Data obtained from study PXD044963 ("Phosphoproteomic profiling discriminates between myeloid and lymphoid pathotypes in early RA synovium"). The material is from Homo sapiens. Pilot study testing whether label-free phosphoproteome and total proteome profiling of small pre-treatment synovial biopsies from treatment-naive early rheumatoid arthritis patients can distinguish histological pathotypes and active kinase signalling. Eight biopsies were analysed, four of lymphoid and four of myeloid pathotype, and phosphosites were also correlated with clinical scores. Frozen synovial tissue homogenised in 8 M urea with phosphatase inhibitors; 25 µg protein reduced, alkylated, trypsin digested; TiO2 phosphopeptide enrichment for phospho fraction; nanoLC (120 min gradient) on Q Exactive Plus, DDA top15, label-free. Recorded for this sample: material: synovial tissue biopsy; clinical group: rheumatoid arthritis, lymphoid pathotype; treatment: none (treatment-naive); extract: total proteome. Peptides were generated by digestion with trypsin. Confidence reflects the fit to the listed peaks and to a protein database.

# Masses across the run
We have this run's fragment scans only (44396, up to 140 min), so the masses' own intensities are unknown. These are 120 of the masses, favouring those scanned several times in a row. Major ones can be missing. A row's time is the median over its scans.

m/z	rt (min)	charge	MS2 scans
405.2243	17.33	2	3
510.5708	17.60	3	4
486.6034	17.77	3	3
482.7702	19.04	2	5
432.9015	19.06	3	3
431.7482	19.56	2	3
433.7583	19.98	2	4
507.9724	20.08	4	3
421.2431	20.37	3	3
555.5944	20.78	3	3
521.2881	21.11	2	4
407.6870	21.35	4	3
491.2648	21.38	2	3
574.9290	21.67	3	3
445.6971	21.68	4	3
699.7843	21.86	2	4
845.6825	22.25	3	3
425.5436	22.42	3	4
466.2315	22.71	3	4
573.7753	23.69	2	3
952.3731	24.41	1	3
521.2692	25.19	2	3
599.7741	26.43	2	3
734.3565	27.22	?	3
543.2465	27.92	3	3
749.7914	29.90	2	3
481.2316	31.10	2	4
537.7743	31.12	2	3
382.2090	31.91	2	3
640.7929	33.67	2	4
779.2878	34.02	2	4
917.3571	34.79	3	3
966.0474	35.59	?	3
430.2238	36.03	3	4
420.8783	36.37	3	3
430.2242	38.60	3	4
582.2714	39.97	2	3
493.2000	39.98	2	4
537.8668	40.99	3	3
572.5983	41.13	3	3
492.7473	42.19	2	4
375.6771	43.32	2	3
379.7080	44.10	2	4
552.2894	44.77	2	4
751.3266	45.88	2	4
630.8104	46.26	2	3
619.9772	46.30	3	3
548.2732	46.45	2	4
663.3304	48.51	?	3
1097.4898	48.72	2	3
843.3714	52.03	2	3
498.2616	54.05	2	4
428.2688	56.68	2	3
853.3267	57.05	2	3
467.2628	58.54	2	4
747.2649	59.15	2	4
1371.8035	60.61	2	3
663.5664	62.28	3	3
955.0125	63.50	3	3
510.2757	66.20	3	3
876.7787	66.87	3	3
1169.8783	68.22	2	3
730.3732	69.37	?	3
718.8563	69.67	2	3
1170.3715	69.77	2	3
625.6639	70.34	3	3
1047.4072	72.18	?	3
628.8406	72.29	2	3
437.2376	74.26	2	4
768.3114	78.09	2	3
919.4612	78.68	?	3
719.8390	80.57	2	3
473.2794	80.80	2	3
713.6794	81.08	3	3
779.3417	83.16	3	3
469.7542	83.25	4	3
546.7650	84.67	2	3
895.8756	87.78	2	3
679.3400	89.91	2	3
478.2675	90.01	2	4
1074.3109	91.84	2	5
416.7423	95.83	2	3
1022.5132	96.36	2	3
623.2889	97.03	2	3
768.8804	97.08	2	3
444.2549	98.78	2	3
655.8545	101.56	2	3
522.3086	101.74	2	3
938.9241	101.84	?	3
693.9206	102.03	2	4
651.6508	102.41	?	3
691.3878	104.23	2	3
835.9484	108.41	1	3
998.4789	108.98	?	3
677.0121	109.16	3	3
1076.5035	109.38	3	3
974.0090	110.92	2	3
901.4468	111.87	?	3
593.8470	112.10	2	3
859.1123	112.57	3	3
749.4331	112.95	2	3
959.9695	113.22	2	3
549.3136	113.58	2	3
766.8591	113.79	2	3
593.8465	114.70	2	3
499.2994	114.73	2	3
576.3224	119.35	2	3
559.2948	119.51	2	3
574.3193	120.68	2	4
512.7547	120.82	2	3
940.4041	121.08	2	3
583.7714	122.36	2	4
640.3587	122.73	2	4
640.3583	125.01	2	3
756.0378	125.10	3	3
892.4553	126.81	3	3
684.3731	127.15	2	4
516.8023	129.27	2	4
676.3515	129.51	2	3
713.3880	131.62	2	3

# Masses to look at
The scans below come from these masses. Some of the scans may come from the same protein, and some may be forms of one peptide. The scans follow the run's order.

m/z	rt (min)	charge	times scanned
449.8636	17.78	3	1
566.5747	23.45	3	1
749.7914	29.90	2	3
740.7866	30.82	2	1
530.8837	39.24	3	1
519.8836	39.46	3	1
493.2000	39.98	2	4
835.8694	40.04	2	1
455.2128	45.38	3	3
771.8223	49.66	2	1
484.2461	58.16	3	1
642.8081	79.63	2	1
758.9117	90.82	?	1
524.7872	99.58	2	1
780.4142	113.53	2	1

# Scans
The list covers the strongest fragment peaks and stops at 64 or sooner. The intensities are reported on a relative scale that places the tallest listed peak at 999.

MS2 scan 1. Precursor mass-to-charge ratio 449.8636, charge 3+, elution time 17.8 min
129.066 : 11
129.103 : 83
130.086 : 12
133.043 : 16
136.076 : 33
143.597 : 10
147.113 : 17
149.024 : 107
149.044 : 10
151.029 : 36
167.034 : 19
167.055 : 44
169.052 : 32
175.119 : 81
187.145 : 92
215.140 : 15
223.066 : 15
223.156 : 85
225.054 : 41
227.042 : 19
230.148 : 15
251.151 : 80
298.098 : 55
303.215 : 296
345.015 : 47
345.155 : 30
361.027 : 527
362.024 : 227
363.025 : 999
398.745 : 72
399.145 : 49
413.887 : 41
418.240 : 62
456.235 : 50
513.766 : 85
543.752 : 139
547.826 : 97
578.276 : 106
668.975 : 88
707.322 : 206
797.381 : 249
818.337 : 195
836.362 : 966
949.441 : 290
Identified fragments:
immonium C(cam) 133.04
y2-NH3++ 143.60
y1 175.12
int(HI-CO) 223.16
int(HI) 251.15
int(C(cam)H) 298.10
y2 303.22
y5-H2O++ 345.16
b3 399.15
y3 418.24
y8++ 543.75
y4 578.28
y5 707.32
y6-H2O 818.34
y6 836.36
y7 949.44
Top candidate: TC(cam)HIQ(deam)EC(cam)DKR, probability 99%
From: Thrombospondin-1 (THBS1, P07996)

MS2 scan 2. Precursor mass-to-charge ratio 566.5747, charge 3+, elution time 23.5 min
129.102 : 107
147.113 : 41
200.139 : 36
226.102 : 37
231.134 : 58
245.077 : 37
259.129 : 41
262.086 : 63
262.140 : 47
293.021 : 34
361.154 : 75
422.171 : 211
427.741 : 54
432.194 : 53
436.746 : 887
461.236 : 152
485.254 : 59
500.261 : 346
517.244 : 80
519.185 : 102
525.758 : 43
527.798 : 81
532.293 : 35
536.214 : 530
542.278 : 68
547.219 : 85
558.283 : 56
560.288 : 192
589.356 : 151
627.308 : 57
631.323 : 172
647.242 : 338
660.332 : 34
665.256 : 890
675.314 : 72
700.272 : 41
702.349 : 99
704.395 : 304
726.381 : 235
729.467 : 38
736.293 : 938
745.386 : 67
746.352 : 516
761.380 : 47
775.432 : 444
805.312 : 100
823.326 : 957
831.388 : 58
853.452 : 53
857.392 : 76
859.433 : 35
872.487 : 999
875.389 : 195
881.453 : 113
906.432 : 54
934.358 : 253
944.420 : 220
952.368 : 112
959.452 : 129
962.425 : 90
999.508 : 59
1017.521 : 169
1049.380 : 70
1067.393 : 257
Identified fragments:
y1-H2O 129.10
y1 147.11
b2 200.14
int(DE) 245.08
int(TC(cam)) 262.09
y2 262.14
int(TC(cam)V) 361.15
y3 422.17
int(TC(cam)VA) 432.19
y4-NH3 519.19
a5 532.29
y4 536.21
b5-H2O 542.28
b5 560.29
b6 631.32
y5-H2O 647.24
y5 665.26
y6 736.29
b7 746.35
y7-H2O 805.31
y7 823.33
b8 875.39
y8-H2O 934.36
b9-H2O 944.42
y8 952.37
b9 962.43
y9-H2O 1049.38
y9 1067.39
Top candidate: AKTC(cam)VADESAENC(cam)DK, probability 99%
From: Albumin (ALB, P02768)

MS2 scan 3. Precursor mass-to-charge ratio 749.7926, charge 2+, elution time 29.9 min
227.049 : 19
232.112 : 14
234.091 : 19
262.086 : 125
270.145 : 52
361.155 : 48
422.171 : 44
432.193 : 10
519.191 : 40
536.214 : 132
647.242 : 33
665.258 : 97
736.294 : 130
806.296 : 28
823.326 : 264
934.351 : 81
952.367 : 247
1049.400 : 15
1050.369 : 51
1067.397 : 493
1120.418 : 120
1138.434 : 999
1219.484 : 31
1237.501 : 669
Against scan 2, this peptide measures about 199.13 Da lighter. Shared peaks include scan 2's y3, y4, y5, y6, y7, y8 and y9. Moved by the same mass: that scan's b5 to 361.16 (b3 here), b6 to 432.19 (b4 here).
Identified fragments:
a2 234.09
b2 262.09
b3 361.16
y3 422.17
b4 432.19
y4-NH3 519.19
y4 536.21
y5-H2O 647.24
y5 665.26
y6 736.29
y7-NH3 806.30
y7 823.33
y8-H2O 934.35
y8 952.37
y9-NH3 1050.37
y9 1067.40
y10-H2O 1120.42
y10 1138.43
y11-H2O 1219.48
y11 1237.50
Top candidate: TC(cam)VADESAENC(cam)DK, probability 99%
From: Albumin (ALB, P02768)

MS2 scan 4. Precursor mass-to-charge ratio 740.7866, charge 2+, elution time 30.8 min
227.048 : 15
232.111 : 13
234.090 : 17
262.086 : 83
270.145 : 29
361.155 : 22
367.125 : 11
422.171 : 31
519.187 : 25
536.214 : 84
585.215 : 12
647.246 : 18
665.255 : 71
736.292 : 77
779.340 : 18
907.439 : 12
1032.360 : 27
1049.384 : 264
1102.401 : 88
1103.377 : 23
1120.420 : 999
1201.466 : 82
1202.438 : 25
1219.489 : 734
Relative to scan 3, this peptide measures about 18.01 Da lighter. Recurring here: that scan's b2, b3, y3, y4, y5 and y6. Shifted by that mass: that scan's y9 to 1049.38, y10 to 1120.42, y11 to 1219.49.
Identified fragments:
a2 234.09
b2 262.09
b3 361.16
y3 422.17
y4-NH3 519.19
y4 536.21
y5-H2O 647.25
y5 665.26
y6 736.29
y9-NH3 1032.36
y9 1049.38
y10-H2O 1102.40
y10 1120.42
y11 1219.49
Top candidate: TC(cam)VAD(-h2o)ESAENC(cam)DK, probability 65%; else TC(cam)VADE(-h2o)SAENC(cam)DK, probability 15%; else TC(cam)VADES(-h2o)AENC(cam)DK, probability 10%
From: Albumin (ALB, P02768)

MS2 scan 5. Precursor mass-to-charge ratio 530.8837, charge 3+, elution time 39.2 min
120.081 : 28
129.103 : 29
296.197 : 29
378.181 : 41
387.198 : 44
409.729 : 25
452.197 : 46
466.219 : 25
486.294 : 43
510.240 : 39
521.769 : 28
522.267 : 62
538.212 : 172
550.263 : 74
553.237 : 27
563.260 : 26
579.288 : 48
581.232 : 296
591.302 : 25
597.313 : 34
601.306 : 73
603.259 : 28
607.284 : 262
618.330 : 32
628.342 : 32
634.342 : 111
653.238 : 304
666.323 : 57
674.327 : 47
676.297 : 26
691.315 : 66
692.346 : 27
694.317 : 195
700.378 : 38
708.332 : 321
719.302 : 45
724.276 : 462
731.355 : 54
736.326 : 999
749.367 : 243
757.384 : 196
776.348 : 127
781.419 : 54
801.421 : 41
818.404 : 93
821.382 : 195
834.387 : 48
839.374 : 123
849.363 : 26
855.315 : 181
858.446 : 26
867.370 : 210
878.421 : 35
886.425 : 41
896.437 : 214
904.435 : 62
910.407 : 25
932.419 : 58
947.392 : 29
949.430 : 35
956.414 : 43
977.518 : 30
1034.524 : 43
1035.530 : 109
Identified fragments:
y1-H2O 129.10
y3 378.18
b3 387.20
a4 522.27
y4 538.21
b4 550.26
a5 579.29
b5 607.28
y5 653.24
a6 708.33
b6-NH3 719.30
y6 724.28
b6 736.33
a7 839.37
b7-H2O 849.36
y7 855.32
b7 867.37
Top candidate: RETYGEMADC(cam)C(cam)AK, probability 99%
From: Albumin (ALB, P02768)

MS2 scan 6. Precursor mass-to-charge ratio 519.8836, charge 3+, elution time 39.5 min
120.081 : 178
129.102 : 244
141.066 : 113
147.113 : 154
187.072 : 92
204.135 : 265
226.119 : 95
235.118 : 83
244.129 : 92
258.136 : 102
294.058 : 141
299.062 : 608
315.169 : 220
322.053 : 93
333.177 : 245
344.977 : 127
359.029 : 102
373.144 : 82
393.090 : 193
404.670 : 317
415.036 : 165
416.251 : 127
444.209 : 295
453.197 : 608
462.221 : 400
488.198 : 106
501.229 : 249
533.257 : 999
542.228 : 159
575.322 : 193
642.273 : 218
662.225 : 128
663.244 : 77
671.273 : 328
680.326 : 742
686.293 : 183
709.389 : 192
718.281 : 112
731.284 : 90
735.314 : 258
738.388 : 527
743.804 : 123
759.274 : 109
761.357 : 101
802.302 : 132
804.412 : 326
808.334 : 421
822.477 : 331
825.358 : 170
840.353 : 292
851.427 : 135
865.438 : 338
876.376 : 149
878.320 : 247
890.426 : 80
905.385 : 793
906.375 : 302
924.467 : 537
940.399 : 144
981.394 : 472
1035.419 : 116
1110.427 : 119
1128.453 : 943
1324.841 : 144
Identified fragments:
immonium F 120.08
y1-H2O 129.10
y1 147.11
b2 187.07
y2 204.14
y3-H2O 315.17
y3 333.18
y4-H2O 444.21
y4 462.22
b4 488.20
y5 533.26
y6 680.33
y11++ 686.29
y12++ 743.80
y7 840.35
b7 878.32
Top candidate: ADDK(cm)ETC(cam)FAEEGK, probability 65%
From: Albumin (ALB, P02768), if the peptide is right

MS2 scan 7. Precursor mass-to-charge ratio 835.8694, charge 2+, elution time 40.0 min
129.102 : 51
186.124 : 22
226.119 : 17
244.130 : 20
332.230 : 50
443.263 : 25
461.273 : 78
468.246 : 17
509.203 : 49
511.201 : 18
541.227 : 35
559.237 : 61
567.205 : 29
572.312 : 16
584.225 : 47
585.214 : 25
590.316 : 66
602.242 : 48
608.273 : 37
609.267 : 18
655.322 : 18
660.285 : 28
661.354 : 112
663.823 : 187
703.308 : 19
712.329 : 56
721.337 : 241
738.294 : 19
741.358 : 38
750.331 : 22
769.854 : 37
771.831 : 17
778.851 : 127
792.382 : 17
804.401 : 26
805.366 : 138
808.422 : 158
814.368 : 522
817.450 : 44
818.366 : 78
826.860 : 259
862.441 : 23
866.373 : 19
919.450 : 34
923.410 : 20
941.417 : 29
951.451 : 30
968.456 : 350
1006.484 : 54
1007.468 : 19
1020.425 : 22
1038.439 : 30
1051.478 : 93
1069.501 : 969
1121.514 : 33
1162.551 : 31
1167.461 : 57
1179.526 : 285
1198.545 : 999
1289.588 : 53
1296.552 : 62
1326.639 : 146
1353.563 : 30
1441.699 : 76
Identified fragments:
y1-H2O 129.10
int(GK) 186.12
int(DK) 244.13
y3 332.23
y4-H2O 443.26
y4 461.27
b5-NH3 585.21
y5 590.32
b5 602.24
y6 661.35
y11++ 663.82
y12-H2O++ 712.33
y12++ 721.34
y13++ 778.85
y7 808.42
p-H2O++ 826.86
y8 968.46
y9 1069.50
y10 1198.55
y11 1326.64
Top candidate: (carb)-ADDKETC(cam)FAEEGKK, probability 90%
From: Albumin (ALB, P02768)

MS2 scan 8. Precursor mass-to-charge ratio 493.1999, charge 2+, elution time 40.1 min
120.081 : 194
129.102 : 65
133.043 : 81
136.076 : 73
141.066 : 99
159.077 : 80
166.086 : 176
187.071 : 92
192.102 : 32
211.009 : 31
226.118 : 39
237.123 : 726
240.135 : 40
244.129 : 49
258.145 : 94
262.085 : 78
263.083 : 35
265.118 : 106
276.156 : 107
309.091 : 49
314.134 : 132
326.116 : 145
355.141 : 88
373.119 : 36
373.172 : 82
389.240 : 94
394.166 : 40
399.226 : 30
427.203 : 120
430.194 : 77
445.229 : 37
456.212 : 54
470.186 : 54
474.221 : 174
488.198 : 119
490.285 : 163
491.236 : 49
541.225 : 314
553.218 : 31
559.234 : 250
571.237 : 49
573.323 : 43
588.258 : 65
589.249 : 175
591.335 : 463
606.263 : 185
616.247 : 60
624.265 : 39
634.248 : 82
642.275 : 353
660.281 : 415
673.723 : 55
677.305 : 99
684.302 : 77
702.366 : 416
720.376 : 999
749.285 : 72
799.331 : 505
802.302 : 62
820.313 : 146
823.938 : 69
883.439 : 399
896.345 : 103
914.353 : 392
Identified fragments:
immonium F 120.08
immonium C(cam) 133.04
a2 159.08
y1 166.09
b2 187.07
y2 326.12
int(DKE) 373.17
b4 430.19
int(DKET) 474.22
int(DDKE) 488.20
b5-H2O 541.23
b5 559.23
b6-H2O 642.28
b6 660.28
y5 684.30
y6 799.33
b7-H2O 802.30
b7 820.31
y7-H2O 896.35
y7 914.35
Top candidate: ADDKETC(cam)F, probability 99%
From: Albumin (ALB, P02768)

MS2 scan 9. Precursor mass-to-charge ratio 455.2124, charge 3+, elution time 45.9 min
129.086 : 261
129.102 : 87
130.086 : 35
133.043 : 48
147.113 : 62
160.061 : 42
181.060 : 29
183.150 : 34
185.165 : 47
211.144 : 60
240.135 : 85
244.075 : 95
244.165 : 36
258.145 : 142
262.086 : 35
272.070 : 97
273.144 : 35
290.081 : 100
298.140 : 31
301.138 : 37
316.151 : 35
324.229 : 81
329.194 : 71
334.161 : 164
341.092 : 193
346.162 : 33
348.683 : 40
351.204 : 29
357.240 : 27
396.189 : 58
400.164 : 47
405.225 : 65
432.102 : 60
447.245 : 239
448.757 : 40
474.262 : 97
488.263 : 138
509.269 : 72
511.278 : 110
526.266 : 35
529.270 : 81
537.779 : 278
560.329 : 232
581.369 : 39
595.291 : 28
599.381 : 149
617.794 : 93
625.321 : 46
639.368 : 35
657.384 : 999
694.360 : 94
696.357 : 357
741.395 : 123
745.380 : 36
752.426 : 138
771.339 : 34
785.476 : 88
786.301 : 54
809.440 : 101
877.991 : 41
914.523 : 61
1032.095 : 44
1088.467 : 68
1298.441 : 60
Identified fragments: no ion series assigned
Top candidate: unassigned

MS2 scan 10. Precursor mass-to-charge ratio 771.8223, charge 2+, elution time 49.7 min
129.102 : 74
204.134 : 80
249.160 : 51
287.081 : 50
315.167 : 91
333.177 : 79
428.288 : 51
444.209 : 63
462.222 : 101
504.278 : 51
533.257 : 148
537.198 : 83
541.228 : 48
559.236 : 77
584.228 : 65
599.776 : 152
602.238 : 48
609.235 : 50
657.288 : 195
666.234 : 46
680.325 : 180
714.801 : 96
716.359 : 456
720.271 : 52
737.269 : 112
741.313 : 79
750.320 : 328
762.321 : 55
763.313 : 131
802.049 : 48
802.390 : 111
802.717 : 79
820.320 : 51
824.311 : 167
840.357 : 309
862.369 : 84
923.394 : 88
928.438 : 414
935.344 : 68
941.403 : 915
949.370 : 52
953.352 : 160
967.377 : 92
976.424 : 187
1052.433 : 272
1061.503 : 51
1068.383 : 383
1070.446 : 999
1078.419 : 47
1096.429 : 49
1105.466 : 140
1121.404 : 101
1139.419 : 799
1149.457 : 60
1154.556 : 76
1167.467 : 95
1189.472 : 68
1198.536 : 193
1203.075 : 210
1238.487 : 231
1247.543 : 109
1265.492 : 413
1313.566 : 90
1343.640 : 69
Compared with scan 7, the neutral mass is about 128.09 Da lighter. The peaks in common include scan 7's b5. Shifted by that mass: scan 7's y3 to 204.13 (y2 here), y4 to 333.18 (y3 here), y5 to 462.22 (y4 here), y6 to 533.26 (y5 here), y7 to 680.33 (y6 here).
Identified fragments:
y1-H2O 129.10
y2 204.13
y3-H2O 315.17
y3 333.18
y4-H2O 444.21
y4 462.22
y5 533.26
b5-H2O 584.23
y10++ 599.78
b5 602.24
y11++ 657.29
y6 680.33
y12++ 714.80
p-NH3++ 763.31
y7 840.36
y8-H2O 923.39
y8 941.40
y9-H2O 1052.43
y9 1070.45
y10 1198.54
y11 1313.57
Top candidate: (carb)-ADDKETC(cam)FAEEGK, probability 85%
From: Albumin (ALB, P02768)

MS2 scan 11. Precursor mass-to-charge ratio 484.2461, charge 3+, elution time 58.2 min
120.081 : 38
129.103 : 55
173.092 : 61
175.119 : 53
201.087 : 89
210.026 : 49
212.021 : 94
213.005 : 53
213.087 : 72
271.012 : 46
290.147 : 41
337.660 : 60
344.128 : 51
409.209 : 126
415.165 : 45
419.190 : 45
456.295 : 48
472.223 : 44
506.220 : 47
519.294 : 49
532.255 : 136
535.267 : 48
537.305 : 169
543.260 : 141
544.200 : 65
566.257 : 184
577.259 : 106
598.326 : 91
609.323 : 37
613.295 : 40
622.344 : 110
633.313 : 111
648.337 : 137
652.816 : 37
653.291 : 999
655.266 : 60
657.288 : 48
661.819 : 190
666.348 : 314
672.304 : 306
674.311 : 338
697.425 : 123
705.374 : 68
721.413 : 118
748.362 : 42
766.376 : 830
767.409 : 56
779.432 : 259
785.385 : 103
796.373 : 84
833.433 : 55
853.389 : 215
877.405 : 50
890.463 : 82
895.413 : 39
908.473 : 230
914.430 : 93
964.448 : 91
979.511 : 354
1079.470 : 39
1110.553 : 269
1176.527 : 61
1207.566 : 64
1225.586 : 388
Identified fragments:
immonium F 120.08
y1-H2O 129.10
int(AE-CO) 173.09
int(AE) 201.09
int(PD) 213.09
int(PDM) 344.13
y3 409.21
int(PDMA) 415.17
b4 472.22
y4-H2O 519.29
y4 537.31
b5 543.26
y10++ 613.30
y5-H2O 648.34
b11++ 652.82
int(PDMAEI) 657.29
y11++ 661.82
y5 666.35
b6 672.30
y6 779.43
b7 785.39
y7-H2O 890.46
y7 908.47
b8 914.43
y8 979.51
y9 1110.55
y10-H2O 1207.57
y10 1225.59
Top candidate: KPDMAEIEKFDK, probability 99%
From: Thymosin beta-4 (TMSB4X, P62328)

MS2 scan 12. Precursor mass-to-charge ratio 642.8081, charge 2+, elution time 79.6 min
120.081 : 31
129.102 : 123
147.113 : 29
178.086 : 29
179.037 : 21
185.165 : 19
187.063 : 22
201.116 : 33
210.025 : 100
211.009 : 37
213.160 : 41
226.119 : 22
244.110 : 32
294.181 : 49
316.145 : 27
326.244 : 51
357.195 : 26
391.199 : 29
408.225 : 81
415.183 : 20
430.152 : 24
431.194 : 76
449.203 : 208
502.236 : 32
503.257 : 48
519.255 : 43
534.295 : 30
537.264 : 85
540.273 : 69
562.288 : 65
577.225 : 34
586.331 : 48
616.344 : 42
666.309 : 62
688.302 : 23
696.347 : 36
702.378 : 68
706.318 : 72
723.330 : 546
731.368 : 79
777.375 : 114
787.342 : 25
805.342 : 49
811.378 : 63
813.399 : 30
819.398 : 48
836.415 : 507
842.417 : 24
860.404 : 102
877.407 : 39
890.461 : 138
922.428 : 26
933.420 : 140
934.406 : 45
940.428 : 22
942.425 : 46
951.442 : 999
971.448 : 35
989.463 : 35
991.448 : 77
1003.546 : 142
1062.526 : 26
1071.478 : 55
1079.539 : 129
Identified fragments: no ion series assigned
Top candidate: no reliable match

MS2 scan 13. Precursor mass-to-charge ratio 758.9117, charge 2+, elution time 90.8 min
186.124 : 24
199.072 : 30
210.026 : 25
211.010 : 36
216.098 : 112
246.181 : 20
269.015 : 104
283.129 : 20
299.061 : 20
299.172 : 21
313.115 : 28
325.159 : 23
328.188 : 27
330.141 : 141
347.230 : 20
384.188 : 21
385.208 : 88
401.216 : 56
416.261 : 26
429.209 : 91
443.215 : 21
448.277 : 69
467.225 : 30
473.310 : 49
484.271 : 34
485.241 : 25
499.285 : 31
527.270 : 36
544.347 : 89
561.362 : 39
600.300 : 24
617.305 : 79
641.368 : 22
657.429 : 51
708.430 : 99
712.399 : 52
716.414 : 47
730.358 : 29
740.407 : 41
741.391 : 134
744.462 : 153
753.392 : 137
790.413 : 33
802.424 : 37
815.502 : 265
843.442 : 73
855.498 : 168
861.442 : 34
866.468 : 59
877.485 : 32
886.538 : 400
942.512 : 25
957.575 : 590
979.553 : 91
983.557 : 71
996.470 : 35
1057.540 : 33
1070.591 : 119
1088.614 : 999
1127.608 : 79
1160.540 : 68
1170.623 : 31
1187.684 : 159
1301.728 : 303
Identified fragments:
b2-NH3 199.07
b2 216.10
y2 246.18
int(IAN) 299.17
b3-NH3 313.12
b3 330.14
a4 401.22
b4 429.21
y4 473.31
y5 544.35
y6 657.43
y7 744.46
y8 815.50
y9 886.54
y10 957.58
y11 1088.61
y12 1187.68
y13 1301.73
Top candidate: SQNVMAAASIANIVK, probability 99%
From: T-complex protein 1 subunit alpha (TCP1, P17987)

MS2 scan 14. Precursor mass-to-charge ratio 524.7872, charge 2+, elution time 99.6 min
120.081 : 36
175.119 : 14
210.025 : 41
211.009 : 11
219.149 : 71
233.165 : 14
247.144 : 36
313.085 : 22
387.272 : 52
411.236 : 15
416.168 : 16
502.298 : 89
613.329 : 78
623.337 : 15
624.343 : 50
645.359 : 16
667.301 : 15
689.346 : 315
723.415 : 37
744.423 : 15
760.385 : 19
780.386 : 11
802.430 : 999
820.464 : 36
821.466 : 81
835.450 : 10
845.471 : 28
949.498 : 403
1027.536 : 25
Identified fragments:
immonium F 120.08
a2 219.15
b2 247.14
y6 689.35
y7 802.43
y8 949.50
Top candidate: VFLEN(deam)GQIK, probability 30%; else VFLENGQ(deam)IK, probability 10%
From: FERM and PDZ domain-containing protein 3 (FRMPD3, Q5JV73), if the peptide is right

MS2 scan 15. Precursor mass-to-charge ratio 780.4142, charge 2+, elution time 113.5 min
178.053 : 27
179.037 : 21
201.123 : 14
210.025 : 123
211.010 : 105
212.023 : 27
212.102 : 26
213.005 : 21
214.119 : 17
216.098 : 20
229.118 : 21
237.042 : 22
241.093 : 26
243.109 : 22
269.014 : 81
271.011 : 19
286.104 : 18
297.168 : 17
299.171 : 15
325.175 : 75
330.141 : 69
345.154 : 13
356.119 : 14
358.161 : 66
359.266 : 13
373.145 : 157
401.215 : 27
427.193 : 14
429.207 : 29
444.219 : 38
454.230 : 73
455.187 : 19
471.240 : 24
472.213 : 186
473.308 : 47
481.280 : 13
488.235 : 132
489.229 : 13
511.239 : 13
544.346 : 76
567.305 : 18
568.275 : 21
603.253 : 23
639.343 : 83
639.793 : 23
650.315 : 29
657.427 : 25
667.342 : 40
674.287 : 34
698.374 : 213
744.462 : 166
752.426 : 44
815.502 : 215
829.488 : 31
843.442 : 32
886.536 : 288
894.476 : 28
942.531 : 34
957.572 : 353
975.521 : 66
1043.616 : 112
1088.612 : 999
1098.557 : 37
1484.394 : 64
Relative to scan 13, this peptide measures about 43.01 Da heavier. Recurring here: scan 13's y4, y5, y6, y7, y8, y9, y10 and y11. Moved by the same mass: scan 13's b3 to 373.15, b4 to 472.21.
Identified fragments:
int(SI) 201.12
int(NV) 214.12
b2-H2O 241.09
int(QN) 243.11
int(IAN) 299.17
a3 345.15
b3-NH3 356.12
y3 359.27
b3 373.15
a4 444.22
b4-NH3 455.19
b4 472.21
y4 473.31
y5 544.35
b5 603.25
y6 657.43
b6 674.29
y7 744.46
y8 815.50
y9 886.54
y10 957.57
y11 1088.61
Top candidate: (carb)-SQNVMAAASIANIVK, probability 90%
From: T-complex protein 1 subunit alpha (TCP1, P17987)

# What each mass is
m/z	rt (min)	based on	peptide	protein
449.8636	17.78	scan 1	TC(cam)HIQ(deam)EC(cam)DKR	THBS1
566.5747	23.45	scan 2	AKTC(cam)VADESAENC(cam)DK	ALB
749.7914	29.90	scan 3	TC(cam)VADESAENC(cam)DK	ALB
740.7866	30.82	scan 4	TC(cam)VAD(-h2o)ESAENC(cam)DK (site uncertain)	ALB
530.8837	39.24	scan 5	RETYGEMADC(cam)C(cam)AK	ALB
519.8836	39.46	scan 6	ADDK(cm)ETC(cam)FAEEGK (uncertain)	ALB, if the peptide is right
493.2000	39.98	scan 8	ADDKETC(cam)F	ALB
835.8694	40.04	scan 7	(carb)-ADDKETC(cam)FAEEGKK	ALB
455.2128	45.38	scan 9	not assigned	-
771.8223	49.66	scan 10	(carb)-ADDKETC(cam)FAEEGK	ALB
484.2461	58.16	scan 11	KPDMAEIEKFDK	TMSB4X
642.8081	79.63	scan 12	not assigned	-
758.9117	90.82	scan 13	SQNVMAAASIANIVK	TCP1
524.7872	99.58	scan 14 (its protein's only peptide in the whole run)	VFLEN(deam)GQIK (only a guess)	FRMPD3, if the peptide is right (rests on one peptide)
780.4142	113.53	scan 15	(carb)-SQNVMAAASIANIVK	TCP1

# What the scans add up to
- Scans 2, 3, 4, 5, 7, 8 and 10: 6 peptides of Albumin (ALB, P02768). These scans cover residues 74-88, 105-117 and 585-598 of its 609 residues. Scan 6 may belong here too.